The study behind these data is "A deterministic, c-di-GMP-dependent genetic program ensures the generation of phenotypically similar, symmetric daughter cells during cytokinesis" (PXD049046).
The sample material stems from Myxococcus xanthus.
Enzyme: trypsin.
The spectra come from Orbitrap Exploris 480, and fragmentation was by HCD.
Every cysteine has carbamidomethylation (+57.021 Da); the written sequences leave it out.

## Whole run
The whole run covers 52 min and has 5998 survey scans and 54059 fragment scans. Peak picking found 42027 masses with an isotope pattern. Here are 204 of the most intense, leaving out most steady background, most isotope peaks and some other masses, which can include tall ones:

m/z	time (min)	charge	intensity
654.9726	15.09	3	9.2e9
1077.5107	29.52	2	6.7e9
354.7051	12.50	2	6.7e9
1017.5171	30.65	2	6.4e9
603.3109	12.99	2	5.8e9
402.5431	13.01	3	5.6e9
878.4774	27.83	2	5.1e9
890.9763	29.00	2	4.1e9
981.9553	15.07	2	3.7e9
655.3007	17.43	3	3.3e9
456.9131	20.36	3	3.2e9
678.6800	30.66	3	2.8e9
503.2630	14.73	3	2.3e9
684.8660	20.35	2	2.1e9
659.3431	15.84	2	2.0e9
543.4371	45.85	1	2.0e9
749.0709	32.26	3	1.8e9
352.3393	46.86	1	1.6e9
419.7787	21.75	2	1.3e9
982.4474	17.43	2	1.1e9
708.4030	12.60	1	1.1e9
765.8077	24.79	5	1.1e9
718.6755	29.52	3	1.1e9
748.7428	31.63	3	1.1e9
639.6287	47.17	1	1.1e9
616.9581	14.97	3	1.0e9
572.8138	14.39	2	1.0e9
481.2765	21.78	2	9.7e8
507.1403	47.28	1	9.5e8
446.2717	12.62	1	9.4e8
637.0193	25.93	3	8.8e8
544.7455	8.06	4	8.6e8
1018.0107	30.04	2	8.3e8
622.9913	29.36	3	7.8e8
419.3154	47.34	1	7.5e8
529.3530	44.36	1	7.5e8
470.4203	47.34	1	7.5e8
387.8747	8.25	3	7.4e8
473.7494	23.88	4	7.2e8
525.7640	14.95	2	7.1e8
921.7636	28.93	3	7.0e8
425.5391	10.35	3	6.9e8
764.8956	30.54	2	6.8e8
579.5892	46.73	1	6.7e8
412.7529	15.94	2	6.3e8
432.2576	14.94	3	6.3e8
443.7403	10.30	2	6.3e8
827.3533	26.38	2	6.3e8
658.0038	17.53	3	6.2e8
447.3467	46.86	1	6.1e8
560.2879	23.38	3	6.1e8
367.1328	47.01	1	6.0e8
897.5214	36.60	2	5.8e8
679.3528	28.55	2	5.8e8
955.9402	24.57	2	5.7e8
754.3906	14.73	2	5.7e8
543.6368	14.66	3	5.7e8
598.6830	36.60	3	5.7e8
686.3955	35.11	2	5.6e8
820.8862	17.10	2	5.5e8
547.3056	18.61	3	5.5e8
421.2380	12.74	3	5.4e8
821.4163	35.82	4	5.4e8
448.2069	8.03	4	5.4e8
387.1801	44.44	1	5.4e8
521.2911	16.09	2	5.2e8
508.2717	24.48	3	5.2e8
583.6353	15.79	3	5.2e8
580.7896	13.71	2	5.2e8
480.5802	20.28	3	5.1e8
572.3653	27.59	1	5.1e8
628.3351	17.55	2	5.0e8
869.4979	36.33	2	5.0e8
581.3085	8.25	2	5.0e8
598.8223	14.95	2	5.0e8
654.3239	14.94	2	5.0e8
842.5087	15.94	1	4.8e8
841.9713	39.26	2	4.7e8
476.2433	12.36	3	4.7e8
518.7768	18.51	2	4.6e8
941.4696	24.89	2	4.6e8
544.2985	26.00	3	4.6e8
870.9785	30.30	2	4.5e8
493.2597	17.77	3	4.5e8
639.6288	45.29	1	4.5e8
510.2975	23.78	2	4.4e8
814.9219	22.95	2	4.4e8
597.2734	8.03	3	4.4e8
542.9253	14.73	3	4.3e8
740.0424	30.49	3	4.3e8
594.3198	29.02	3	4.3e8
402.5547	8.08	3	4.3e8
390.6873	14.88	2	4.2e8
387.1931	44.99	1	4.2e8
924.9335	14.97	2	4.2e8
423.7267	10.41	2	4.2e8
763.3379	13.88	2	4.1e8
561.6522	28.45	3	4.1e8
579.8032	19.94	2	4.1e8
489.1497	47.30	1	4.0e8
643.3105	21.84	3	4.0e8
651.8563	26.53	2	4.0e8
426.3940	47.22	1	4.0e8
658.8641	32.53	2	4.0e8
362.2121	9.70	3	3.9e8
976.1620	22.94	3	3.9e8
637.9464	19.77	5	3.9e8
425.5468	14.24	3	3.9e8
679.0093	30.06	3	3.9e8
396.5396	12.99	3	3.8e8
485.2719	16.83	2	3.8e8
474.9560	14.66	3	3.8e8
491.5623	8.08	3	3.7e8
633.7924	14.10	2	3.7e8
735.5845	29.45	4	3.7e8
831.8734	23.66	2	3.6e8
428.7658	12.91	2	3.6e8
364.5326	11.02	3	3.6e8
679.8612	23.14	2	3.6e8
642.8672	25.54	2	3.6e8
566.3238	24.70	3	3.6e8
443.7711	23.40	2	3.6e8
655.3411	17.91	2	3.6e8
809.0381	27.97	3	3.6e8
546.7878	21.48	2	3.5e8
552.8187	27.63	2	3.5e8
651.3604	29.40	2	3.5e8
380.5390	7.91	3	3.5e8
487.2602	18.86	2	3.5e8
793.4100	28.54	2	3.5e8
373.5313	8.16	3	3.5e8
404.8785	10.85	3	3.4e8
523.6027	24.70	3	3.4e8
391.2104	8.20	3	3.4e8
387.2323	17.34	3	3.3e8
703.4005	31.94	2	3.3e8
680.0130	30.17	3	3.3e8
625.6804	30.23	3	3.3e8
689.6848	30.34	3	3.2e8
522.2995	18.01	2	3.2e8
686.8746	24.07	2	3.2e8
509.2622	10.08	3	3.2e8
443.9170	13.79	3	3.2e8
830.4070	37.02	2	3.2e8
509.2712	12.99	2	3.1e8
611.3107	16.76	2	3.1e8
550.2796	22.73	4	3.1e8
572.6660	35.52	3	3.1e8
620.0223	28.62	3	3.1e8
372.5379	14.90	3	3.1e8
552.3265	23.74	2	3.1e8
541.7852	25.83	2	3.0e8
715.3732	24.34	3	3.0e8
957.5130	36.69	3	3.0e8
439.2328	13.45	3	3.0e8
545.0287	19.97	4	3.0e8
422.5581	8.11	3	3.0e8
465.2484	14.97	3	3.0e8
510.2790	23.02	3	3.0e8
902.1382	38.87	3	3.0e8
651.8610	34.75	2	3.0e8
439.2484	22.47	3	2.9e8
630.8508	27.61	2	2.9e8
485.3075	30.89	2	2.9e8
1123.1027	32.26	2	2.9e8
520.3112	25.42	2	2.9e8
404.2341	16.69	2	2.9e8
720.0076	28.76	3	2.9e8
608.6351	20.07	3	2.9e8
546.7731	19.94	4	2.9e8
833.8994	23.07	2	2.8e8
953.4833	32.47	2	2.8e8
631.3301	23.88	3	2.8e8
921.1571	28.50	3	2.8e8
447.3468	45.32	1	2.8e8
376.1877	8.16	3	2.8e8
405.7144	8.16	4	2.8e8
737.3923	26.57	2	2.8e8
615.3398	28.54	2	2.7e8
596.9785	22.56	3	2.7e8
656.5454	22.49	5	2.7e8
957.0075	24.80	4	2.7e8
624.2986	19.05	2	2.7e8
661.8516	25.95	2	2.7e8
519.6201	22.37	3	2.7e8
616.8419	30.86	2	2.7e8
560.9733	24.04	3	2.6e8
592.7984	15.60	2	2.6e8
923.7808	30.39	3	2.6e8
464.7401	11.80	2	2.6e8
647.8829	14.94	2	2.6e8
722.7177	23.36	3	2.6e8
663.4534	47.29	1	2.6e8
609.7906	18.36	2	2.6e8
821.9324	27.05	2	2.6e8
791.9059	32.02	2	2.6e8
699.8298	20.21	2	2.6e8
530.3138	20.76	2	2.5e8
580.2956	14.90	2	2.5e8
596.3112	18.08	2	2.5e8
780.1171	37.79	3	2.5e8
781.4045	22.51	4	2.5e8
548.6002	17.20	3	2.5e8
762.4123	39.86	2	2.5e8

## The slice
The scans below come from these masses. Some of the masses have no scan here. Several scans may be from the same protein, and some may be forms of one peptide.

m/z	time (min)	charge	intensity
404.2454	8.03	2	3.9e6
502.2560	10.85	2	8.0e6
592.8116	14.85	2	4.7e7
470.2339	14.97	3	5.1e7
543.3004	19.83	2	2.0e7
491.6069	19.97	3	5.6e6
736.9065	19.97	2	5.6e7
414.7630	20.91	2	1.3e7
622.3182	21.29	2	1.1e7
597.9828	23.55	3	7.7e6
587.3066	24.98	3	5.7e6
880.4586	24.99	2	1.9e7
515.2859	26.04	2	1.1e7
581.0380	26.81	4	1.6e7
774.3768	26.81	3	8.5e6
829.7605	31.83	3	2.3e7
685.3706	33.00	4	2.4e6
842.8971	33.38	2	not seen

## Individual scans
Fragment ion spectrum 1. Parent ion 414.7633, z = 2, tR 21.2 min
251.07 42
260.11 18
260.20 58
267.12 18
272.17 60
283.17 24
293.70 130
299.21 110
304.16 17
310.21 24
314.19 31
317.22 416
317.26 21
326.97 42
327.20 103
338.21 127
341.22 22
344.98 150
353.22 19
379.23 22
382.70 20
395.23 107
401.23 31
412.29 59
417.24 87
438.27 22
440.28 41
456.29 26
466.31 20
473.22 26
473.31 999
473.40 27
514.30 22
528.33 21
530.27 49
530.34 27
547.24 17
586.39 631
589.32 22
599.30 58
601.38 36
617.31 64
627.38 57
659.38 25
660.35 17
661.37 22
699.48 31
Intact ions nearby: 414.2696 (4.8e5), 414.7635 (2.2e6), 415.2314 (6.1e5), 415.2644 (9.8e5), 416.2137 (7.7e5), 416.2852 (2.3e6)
Proposed sequence: ELLGVGIK
Estimated confidence: 99%
From: Dehydratase (BHS09_23085, A0A4Y6AQQ4)
Assignments: {"260.20": "y(2)", "293.70": "y(6)^2+", "299.21": "y(3)-H2O", "317.22": "y(3)", "327.20": "LGVG internal", "338.21": "b(3)-H2O", "395.23": "b(4)-H2O", "473.31": "y(5)", "586.39": "y(6)", "699.48": "y(7)"}

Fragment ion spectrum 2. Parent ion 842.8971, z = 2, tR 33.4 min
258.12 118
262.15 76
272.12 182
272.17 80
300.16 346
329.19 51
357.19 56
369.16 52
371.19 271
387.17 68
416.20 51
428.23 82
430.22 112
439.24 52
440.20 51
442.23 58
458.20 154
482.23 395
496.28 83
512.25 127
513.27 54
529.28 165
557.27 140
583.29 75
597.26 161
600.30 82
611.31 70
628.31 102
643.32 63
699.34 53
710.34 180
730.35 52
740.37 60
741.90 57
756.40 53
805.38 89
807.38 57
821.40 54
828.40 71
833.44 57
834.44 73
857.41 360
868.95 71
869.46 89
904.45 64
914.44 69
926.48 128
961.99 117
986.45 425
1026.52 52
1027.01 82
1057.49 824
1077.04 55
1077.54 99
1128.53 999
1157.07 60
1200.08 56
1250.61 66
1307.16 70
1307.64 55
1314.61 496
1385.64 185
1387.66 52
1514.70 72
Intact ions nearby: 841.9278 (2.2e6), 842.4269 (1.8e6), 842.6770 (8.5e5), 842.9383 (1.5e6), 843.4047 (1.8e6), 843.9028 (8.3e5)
Proposed sequence: VAEAWAAEFLDGYSR
Estimated confidence: 90%
From: GTP cyclohydrolase I (MXAN_2955, Q1D858)
Assignments: {"258.12": "AW internal", "262.15": "y(2)", "272.12": "AEA internal", "300.16": "b(3)", "369.16": "EAW-H2O internal", "371.19": "b(4)", "387.17": "EAW internal", "458.20": "AEAW internal", "482.23": "y(4)", "529.28": "a(5)", "557.27": "b(5)", "597.26": "y(5)", "628.31": "b(6)", "699.34": "b(7)", "710.34": "y(6)", "828.40": "b(8)", "857.41": "y(7)", "986.45": "y(8)", "1057.49": "y(9)", "1128.53": "y(10)", "1314.61": "y(11)", "1385.64": "y(12)", "1514.70": "y(13)"}

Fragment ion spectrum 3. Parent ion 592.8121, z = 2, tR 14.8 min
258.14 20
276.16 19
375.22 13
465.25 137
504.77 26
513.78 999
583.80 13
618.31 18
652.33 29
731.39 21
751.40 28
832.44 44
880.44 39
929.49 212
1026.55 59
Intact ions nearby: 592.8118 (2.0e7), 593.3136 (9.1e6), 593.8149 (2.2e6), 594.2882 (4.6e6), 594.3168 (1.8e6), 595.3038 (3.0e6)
Proposed sequence: ASPPTLNEVEK
Estimated confidence: 99%
From: Dehydratase (BHS09_23085, A0A4Y6AQQ4)
Assignments: {"258.14": "y(2)-H2O", "276.16": "y(2)", "375.22": "y(3)", "465.25": "y(8)^2+", "504.77": "y(9)-H2O^2+", "513.78": "y(9)^2+", "583.80": "prec-H2O^2+", "618.31": "y(5)", "652.33": "PPTLNE internal", "731.39": "y(6)", "832.44": "y(7)", "929.49": "y(8)", "1026.55": "y(9)"}

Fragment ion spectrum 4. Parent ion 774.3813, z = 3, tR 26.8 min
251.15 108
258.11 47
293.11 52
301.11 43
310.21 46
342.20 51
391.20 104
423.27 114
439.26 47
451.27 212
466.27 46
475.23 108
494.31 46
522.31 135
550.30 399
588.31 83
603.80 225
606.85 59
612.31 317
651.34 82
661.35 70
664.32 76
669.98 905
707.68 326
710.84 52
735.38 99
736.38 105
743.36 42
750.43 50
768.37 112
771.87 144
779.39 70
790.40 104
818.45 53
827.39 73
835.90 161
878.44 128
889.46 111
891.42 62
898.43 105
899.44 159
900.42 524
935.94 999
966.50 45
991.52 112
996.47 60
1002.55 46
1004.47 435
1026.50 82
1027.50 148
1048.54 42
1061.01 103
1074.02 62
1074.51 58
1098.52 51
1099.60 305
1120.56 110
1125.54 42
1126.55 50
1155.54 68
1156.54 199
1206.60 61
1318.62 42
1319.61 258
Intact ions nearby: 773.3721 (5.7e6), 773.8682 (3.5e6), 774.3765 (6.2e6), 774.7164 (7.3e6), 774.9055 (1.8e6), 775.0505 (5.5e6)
Proposed sequence: SLLHAEQGFDYERPIFAGDR
Estimated confidence: 99%
From: Dehydratase (BHS09_23085, A0A4Y6AQQ4)
Assignments: {"251.15": "LH internal", "258.11": "EQ internal", "293.11": "YE internal", "423.27": "a(4)", "451.27": "b(4)", "466.27": "y(8)^2+", "522.31": "b(5)", "603.80": "y(10)-NH3^2+", "612.31": "y(10)^2+", "651.34": "b(6)", "669.98": "y(17)^3+", "707.68": "y(18)^3+", "743.36": "y(12)^2+", "768.37": "prec-H2O^3+", "771.87": "y(13)^2+", "827.39": "y(14)-NH3^2+", "835.90": "y(14)^2+", "891.42": "y(15)-H2O^2+", "900.42": "y(15)^2+", "935.94": "y(16)^2+", "1004.47": "y(17)^2+", "1061.01": "y(18)^2+", "1074.02": "b(19)^2+", "1098.52": "b(10)", "1206.60": "y(10)-NH3"}

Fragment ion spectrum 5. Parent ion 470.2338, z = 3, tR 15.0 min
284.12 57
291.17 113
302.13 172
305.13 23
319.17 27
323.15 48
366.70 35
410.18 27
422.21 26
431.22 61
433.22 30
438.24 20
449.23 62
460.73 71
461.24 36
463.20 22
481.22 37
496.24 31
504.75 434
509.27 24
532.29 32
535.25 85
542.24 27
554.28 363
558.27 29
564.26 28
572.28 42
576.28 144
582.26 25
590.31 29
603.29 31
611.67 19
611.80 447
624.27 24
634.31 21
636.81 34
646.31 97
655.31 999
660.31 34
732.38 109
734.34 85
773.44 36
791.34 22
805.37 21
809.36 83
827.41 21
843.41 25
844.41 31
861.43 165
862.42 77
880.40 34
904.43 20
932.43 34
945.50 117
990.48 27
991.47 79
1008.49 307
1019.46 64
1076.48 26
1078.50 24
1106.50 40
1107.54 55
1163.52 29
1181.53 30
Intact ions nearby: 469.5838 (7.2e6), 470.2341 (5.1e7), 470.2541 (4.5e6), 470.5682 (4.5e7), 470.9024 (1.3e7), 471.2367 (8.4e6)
Proposed sequence: VSDVFERPGMSGK
Estimated confidence: 99%
From: Dehydratase (BHS09_23085, A0A4Y6AQQ4)
Assignments: {"284.12": "b(3)-H2O", "291.17": "y(3)", "302.13": "b(3)", "366.70": "y(7)^2+", "422.21": "y(4)", "431.22": "y(8)^2+", "433.22": "FER internal", "496.24": "y(9)-NH3^2+", "504.75": "y(9)^2+", "532.29": "VFER internal", "554.28": "y(10)^2+", "558.27": "y(6)-H2O", "576.28": "y(6)", "603.29": "b(11)^2+", "611.80": "y(11)^2+", "646.31": "y(12)-H2O^2+", "655.31": "y(12)^2+", "732.38": "y(7)", "843.41": "y(8)-H2O", "861.43": "y(8)", "990.48": "y(9)-H2O", "991.47": "y(9)-NH3", "1008.49": "y(9)"}

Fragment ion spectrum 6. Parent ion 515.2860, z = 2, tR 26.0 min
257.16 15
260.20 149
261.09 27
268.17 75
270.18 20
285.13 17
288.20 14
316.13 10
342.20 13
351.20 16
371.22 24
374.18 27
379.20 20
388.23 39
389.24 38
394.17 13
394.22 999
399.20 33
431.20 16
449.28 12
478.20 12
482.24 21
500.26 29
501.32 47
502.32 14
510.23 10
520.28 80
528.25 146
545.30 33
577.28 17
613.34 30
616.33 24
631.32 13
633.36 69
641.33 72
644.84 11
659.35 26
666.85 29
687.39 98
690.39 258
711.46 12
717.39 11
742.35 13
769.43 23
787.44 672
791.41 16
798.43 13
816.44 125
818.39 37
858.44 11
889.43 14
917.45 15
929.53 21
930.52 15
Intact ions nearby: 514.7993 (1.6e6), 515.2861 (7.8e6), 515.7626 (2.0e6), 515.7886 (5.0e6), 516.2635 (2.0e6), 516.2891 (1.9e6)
Proposed sequence: EIPGLMELK
Estimated confidence: 99%
From: Putative K(+)-stimulated pyrophosphate-energized sodium pump (hppA, Q1DBQ0)
Assignments: {"260.20": "y(2)", "261.09": "ME internal", "268.17": "IPG internal", "374.18": "LME internal", "379.20": "b(4)-H2O", "389.24": "y(3)", "394.22": "y(7)^2+", "399.20": "PGLM internal", "520.28": "y(4)", "528.25": "PGLME internal", "613.34": "a(6)", "633.36": "y(5)", "641.33": "b(6)", "690.39": "y(6)", "769.43": "y(7)-H2O", "787.44": "y(7)"}
Looks chimeric with: VLEWIVNR (2+, m/z 514.80): b(3) 342.20, y(3) 388.23, y(5) 687.39, y(6) 816.44, y(7) 929.53

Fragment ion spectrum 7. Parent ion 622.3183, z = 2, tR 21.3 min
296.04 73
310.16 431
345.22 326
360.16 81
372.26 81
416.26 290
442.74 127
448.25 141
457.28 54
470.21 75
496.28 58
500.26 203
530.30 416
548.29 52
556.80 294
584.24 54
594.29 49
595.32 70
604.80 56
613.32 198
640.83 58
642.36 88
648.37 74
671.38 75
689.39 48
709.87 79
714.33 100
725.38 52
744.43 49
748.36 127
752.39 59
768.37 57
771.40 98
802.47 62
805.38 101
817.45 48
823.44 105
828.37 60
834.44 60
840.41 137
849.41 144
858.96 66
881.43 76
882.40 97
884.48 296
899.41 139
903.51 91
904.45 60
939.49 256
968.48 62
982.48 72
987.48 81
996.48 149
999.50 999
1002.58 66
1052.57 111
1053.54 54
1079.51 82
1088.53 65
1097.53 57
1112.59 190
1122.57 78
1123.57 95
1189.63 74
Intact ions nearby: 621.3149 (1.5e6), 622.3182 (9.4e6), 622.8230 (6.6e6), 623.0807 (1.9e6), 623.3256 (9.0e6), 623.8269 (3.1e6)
Proposed sequence: MLDK(+226.08)NAIGR
Estimated confidence: 90%
From: Dehydratase (BHS09_23085, A0A4Y6AQQ4)
Assignments: {"345.22": "y(3)", "360.16": "b(3)", "416.26": "y(4)", "442.74": "y(6)^2+", "470.21": "DK(+226.08) internal", "500.26": "y(7)^2+", "530.30": "y(5)", "548.29": "y(8)-NH3^2+", "556.80": "y(8)^2+", "613.32": "prec-H2O^2+", "714.33": "b(4)", "828.37": "b(5)", "884.48": "y(6)", "899.41": "b(6)", "982.48": "y(7)-NH3", "999.50": "y(7)", "1112.59": "y(8)"}

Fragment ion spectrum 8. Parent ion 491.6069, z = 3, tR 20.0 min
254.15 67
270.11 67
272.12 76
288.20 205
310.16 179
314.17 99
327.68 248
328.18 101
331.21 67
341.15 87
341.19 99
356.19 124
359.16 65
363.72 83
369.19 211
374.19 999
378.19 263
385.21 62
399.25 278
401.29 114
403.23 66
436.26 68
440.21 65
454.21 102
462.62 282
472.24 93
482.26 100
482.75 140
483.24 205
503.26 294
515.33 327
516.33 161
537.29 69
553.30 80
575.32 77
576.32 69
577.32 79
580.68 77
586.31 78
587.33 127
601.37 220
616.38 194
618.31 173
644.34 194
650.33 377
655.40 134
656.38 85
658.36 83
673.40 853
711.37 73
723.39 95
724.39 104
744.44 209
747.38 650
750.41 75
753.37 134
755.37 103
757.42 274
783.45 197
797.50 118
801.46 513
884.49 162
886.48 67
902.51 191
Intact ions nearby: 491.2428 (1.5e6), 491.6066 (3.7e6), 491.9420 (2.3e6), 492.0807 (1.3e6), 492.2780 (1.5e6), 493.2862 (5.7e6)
Proposed sequence: IAEASVTGAGTNLIR
Estimated confidence: 99%
From: Putative K(+)-stimulated pyrophosphate-energized sodium pump (hppA, Q1DBQ0)
Assignments: {"272.12": "AEA internal", "288.20": "y(2)", "314.17": "b(3)", "359.16": "AEAS internal", "363.72": "y(7)-H2O^2+", "385.21": "b(4)", "401.29": "y(3)", "472.24": "b(5)", "515.33": "y(4)", "553.30": "b(6)-H2O", "616.38": "y(5)", "656.38": "y(6)-NH3", "673.40": "y(6)", "711.37": "b(8)-H2O", "744.44": "y(7)", "783.45": "y(8)-H2O", "801.46": "y(8)", "884.49": "y(9)-H2O", "902.51": "y(9)"}

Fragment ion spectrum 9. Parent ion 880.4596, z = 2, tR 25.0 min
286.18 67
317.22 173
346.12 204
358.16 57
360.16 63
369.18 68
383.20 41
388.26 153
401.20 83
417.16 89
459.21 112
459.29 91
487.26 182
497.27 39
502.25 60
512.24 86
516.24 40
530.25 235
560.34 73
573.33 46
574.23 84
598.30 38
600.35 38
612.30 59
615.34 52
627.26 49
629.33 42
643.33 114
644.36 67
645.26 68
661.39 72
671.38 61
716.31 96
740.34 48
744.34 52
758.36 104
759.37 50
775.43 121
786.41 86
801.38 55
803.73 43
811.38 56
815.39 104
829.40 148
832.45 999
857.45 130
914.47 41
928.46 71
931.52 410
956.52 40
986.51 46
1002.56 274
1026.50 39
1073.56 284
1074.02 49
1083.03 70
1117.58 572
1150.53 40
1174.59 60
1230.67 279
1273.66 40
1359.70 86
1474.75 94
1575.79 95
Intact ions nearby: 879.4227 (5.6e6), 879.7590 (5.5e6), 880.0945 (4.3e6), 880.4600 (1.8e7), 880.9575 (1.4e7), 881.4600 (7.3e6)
Proposed sequence: AITDELDAVGNTTAAIGK
Estimated confidence: 99%
From: Putative K(+)-stimulated pyrophosphate-energized sodium pump (hppA, Q1DBQ0)
Assignments: {"286.18": "b(3)", "317.22": "y(3)", "346.12": "TDE internal", "358.16": "DEL internal", "383.20": "b(4)-H2O", "388.26": "y(4)", "401.20": "b(4)", "459.21": "ITDE internal", "459.29": "y(5)", "502.25": "a(5)", "512.24": "b(5)-H2O", "530.25": "b(5)", "560.34": "y(6)", "615.34": "a(6)", "643.33": "b(6)", "644.36": "y(7)-NH3", "661.39": "y(7)", "740.34": "b(7)-H2O", "758.36": "b(7)", "775.43": "y(8)", "811.38": "b(8)-H2O", "829.40": "b(8)", "832.45": "y(9)", "928.46": "b(9)", "931.52": "y(10)", "1002.56": "y(11)", "1117.58": "y(12)", "1230.67": "y(13)", "1359.70": "y(14)", "1474.75": "y(15)", "1575.79": "y(16)"}
Looks chimeric with: VDDEGNTIKDETDFTVADAIPGSAR (3+, m/z 879.42): y(5) 487.26, y(7) 671.38, y(8) 786.41, y(9) 857.45, y(10) 956.52

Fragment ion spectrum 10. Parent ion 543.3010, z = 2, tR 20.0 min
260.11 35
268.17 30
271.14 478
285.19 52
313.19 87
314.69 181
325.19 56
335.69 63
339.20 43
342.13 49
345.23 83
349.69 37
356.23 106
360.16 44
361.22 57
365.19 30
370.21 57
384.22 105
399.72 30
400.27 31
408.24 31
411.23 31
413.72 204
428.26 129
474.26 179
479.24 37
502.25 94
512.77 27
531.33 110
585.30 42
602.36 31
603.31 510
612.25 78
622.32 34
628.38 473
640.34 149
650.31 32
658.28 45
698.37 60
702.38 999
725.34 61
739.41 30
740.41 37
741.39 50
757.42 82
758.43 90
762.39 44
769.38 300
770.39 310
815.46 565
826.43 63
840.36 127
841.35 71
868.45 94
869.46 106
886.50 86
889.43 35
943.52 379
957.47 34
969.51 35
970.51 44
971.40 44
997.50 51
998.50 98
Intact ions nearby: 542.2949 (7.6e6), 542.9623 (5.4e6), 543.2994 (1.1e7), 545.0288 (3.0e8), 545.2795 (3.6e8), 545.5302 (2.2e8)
Proposed sequence: AAGAIVEEIGR
Estimated confidence: 99%
From: Putative K(+)-stimulated pyrophosphate-energized sodium pump (hppA, Q1DBQ0)
Assignments: {"271.14": "b(4)", "313.19": "AGAI internal", "345.23": "y(3)", "356.23": "a(5)", "384.22": "b(5)", "399.72": "y(7)-NH3^2+", "408.24": "y(7)^2+", "585.30": "y(5)-H2O", "603.31": "y(5)", "702.38": "y(6)", "815.46": "y(7)", "886.50": "y(8)", "943.52": "y(9)"}
Looks chimeric with: RTGLPDEVEPGLSVR (3+, m/z 542.29): y(3) 361.22, b(4) 428.26, y(5) 531.33, y(6) 628.38, b(6) 640.34, y(7) 757.42, b(7) 769.38, b(8) 868.45, b(9) 997.50

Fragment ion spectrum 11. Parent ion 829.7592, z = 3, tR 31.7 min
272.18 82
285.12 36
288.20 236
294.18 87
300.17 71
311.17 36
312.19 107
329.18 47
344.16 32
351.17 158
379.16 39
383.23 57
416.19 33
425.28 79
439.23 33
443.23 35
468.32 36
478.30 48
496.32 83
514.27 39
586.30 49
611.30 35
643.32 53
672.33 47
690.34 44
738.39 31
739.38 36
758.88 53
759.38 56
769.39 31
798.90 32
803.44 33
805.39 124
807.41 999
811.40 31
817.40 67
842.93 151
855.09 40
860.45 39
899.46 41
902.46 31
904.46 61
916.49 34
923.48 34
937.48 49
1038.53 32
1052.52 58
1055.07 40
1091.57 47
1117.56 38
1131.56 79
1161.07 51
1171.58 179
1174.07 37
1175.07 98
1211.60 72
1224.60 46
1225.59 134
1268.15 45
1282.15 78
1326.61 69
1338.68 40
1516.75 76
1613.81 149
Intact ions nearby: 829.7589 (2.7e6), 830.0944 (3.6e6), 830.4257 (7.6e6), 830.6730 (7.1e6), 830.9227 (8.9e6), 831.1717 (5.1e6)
Proposed sequence: ASGYPTIIAPPTFPASFHSAADLR
Estimated confidence: 90%
From: Dehydratase (BHS09_23085, A0A4Y6AQQ4)
Assignments: {"288.20": "y(2)", "294.18": "PTI-H2O internal", "312.19": "PTI internal", "351.17": "a(4)", "379.16": "b(4)", "425.28": "PTII internal", "443.23": "PPTF internal", "514.27": "PTFPA internal", "586.30": "y(11)^2+", "672.33": "b(7)-H2O", "690.34": "b(7)", "758.88": "y(14)^2+", "759.38": "y(14)^2+ iso1", "769.39": "y(7)", "798.90": "y(15)-NH3^2+", "803.44": "b(8)", "807.41": "y(15)^2+", "842.93": "y(16)^2+", "899.46": "y(17)^2+", "1055.07": "y(20)^2+", "1171.58": "y(11)", "1516.75": "y(14)", "1613.81": "y(15)"}

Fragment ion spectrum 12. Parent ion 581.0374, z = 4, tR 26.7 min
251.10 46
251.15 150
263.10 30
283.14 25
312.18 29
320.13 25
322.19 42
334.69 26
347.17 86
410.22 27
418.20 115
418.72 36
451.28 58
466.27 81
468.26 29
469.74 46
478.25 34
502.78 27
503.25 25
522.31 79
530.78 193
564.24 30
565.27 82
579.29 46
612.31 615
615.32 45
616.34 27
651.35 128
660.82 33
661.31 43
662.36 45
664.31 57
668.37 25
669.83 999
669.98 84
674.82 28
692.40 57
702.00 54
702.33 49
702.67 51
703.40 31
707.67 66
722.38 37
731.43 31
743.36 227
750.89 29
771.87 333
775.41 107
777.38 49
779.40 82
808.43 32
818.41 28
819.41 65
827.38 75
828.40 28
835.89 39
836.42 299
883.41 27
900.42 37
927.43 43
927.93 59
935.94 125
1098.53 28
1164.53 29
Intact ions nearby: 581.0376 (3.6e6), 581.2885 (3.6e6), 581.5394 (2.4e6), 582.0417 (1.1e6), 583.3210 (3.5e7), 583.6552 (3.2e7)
The same neutral mass as scan 4, at another charge and at about the same time. Recurring here: that scan's y(10)^2+, y(12)^2+, y(13)^2+, y(14)^2+, y(15)^2+, y(16)^2+, y(17)^3+ and y(18)^3+.
Proposed sequence: SLLHAEQGFDYERPIFAGDR
Estimated confidence: 99%
From: Dehydratase (BHS09_23085, A0A4Y6AQQ4)
Assignments: {"251.15": "LH internal", "263.10": "FD internal", "283.14": "y(5)^2+", "320.13": "GFD internal", "322.19": "LHA internal", "347.17": "y(3)", "418.20": "y(4)", "418.72": "b(8)^2+", "522.31": "b(5)", "530.78": "y(9)^2+", "564.24": "DYER internal", "565.27": "y(5)", "612.31": "y(10)^2+", "651.35": "b(6)", "660.82": "y(11)-H2O^2+", "661.31": "y(11)-NH3^2+", "669.83": "y(11)^2+", "669.98": "y(17)^3+", "707.67": "y(18)^3+", "743.36": "y(12)^2+", "771.87": "y(13)^2+", "775.41": "y(7)", "779.40": "b(7)", "808.43": "a(8)", "818.41": "b(8)-H2O", "827.38": "y(14)-NH3^2+", "835.89": "y(14)^2+", "836.42": "b(8)", "900.42": "y(15)^2+", "927.43": "y(16)-NH3^2+", "927.93": "y(16)-NH3^2+ iso1", "935.94": "y(16)^2+", "1098.53": "b(10)"}

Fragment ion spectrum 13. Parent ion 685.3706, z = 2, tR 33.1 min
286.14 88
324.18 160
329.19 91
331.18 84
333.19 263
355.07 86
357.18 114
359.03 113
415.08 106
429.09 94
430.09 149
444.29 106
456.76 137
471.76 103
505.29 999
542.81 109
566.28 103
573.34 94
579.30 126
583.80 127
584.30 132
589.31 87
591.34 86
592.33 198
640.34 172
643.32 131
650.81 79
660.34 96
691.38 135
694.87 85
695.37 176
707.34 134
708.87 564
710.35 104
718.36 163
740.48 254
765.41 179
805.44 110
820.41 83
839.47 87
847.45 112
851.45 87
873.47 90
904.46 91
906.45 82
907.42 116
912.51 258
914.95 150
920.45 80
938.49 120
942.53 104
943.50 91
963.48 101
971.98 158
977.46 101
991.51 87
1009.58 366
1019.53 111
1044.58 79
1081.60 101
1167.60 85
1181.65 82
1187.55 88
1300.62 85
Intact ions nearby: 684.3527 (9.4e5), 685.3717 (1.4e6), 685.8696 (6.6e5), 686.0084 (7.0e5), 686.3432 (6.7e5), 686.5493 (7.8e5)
Proposed sequence: unassigned

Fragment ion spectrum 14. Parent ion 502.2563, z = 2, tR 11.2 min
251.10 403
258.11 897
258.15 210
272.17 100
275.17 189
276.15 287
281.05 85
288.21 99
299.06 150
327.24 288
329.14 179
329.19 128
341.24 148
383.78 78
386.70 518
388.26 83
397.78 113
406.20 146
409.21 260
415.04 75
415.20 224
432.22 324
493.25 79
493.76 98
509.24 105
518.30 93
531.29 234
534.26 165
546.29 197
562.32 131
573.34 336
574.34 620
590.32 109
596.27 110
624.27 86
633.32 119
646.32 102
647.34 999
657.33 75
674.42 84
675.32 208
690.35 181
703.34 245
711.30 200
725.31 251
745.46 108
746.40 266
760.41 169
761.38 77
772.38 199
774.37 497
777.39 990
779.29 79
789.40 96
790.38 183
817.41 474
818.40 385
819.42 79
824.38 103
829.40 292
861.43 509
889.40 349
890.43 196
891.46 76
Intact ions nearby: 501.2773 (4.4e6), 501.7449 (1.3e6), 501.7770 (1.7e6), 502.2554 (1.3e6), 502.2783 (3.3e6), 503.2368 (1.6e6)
Proposed sequence: AADVGSDIAGK
Estimated confidence: 99%
From: Putative K(+)-stimulated pyrophosphate-energized sodium pump (hppA, Q1DBQ0)
Assignments: {"258.11": "b(3)", "258.15": "y(3)-NH3", "275.17": "y(3)", "388.26": "y(4)", "493.25": "prec-H2O^2+", "590.32": "y(6)", "647.34": "y(7)", "746.40": "y(8)", "861.43": "y(9)"}

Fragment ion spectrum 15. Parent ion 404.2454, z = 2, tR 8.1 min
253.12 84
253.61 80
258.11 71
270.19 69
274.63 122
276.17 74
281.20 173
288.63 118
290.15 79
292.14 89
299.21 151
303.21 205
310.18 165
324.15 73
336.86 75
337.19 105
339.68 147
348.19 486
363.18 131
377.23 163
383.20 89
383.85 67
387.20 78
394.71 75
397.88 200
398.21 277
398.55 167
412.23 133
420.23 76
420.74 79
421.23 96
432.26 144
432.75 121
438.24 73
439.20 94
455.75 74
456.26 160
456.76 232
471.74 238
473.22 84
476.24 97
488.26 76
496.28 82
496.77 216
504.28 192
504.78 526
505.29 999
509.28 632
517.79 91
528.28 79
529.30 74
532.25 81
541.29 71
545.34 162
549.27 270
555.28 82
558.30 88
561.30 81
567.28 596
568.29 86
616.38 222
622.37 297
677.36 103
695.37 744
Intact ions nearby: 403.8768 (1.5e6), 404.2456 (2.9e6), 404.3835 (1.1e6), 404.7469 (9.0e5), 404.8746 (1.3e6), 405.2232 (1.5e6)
Proposed sequence: GKLPGHAK
Estimated confidence: 90%
From: Putative K(+)-stimulated pyrophosphate-energized sodium pump (hppA, Q1DBQ0)
Assignments: {"281.20": "b(3)-H2O", "299.21": "b(3)", "412.23": "y(4)", "509.28": "y(5)", "622.37": "y(6)"}

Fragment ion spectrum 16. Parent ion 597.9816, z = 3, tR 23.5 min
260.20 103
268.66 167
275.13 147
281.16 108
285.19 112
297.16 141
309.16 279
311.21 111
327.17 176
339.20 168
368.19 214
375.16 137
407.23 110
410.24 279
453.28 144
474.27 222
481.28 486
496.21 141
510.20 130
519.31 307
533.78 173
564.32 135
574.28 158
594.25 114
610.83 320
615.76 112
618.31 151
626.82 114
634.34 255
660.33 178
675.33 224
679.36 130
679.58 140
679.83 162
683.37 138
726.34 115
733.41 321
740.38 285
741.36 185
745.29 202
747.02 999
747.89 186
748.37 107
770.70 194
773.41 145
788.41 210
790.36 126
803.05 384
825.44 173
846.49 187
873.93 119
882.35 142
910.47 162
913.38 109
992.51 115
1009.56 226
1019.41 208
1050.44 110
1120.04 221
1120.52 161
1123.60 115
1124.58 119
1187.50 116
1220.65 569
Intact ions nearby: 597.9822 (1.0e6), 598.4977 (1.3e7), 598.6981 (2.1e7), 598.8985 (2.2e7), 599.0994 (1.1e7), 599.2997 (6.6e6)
Proposed sequence: AAGLNLQDVHLADTPTR
Estimated confidence: 99%
From: GTP cyclohydrolase I (MXAN_2955, Q1D858)
Assignments: {"474.27": "y(4)", "618.31": "y(11)-NH3^2+", "626.82": "y(11)^2+", "660.33": "y(6)", "740.38": "y(13)^2+", "773.41": "y(7)", "788.41": "y(14)-NH3^2+", "825.44": "y(15)^2+", "910.47": "y(8)", "992.51": "y(9)-NH3", "1009.56": "y(9)", "1124.58": "y(10)"}

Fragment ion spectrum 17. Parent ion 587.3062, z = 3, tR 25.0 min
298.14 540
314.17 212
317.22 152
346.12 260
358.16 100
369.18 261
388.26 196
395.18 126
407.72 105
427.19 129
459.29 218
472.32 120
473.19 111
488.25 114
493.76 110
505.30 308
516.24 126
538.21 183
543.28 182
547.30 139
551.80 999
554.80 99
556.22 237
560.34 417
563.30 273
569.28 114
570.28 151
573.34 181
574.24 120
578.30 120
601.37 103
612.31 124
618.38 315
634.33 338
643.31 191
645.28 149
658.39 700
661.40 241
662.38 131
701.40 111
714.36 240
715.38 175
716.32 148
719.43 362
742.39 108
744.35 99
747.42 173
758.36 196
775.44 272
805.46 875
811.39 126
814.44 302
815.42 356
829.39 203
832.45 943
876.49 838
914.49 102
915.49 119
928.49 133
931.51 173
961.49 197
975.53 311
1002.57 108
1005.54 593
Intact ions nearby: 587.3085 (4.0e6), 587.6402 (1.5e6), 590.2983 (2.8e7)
The same neutral mass as scan 9, at another charge and at about the same time. Recurring here: that scan's y(4), y(5), y(6), y(7), y(8), y(9), y(10) and y(11).
Proposed sequence: AITDELDAVGNTTAAIGK
Estimated confidence: 99%
From: Putative K(+)-stimulated pyrophosphate-energized sodium pump (hppA, Q1DBQ0)
Assignments: {"317.22": "y(3)", "346.12": "TDE internal", "358.16": "DEL internal", "388.26": "y(4)", "407.72": "y(9)-H2O^2+", "459.29": "y(5)", "473.19": "DELD internal", "560.34": "y(6)", "661.40": "y(7)", "758.36": "b(7)", "775.44": "y(8)", "811.39": "b(8)-H2O", "814.44": "y(9)-H2O", "815.42": "y(9)-NH3", "829.39": "b(8)", "832.45": "y(9)", "914.49": "y(10)-NH3", "931.51": "y(10)", "1002.57": "y(11)"}

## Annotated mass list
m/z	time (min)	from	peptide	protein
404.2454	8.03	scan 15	GKLPGHAK	hppA
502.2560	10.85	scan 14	AADVGSDIAGK	hppA
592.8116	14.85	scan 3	ASPPTLNEVEK	Dehydratase (A0A4Y6AQQ4)
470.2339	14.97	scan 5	VSDVFERPGMSGK	Dehydratase (A0A4Y6AQQ4)
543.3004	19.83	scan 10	AAGAIVEEIGR	hppA
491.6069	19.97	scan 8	IAEASVTGAGTNLIR	hppA
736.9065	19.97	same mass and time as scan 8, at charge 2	IAEASVTGAGTNLIR	hppA
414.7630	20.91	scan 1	ELLGVGIK	Dehydratase (A0A4Y6AQQ4)
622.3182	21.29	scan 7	MLDK(+226.08)NAIGR	Dehydratase (A0A4Y6AQQ4)
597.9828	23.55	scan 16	AAGLNLQDVHLADTPTR	GTP cyclohydrolase I (Q1D858)
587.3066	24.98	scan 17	AITDELDAVGNTTAAIGK	hppA
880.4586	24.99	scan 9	AITDELDAVGNTTAAIGK	hppA
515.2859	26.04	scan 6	EIPGLMELK	hppA
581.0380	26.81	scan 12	SLLHAEQGFDYERPIFAGDR	Dehydratase (A0A4Y6AQQ4)
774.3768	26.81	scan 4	SLLHAEQGFDYERPIFAGDR	Dehydratase (A0A4Y6AQQ4)
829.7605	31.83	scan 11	ASGYPTIIAPPTFPASFHSAADLR	Dehydratase (A0A4Y6AQQ4)
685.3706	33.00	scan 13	unknown	-
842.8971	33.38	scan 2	VAEAWAAEFLDGYSR	GTP cyclohydrolase I (Q1D858)

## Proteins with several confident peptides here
- Scans 1, 3, 4, 5, 7, 11 and 12: 6 peptides of Dehydratase (BHS09_23085, A0A4Y6AQQ4). These scans cover residues 1-20, 45-96 and 103-115 of its 149 residues.
- Scans 2 and 16: 2 peptides of GTP cyclohydrolase I (MXAN_2955, Q1D858). These scans cover residues 11-42 of its 185 residues.
- Scans 6, 8, 9, 10, 14, 15 and 17: 6 peptides of Putative K(+)-stimulated pyrophosphate-energized sodium pump (hppA, Q1DBQ0). These scans cover residues 189-199, 365-379, 453-470, 538-548, 552-560 and 638-645 of its 692 residues.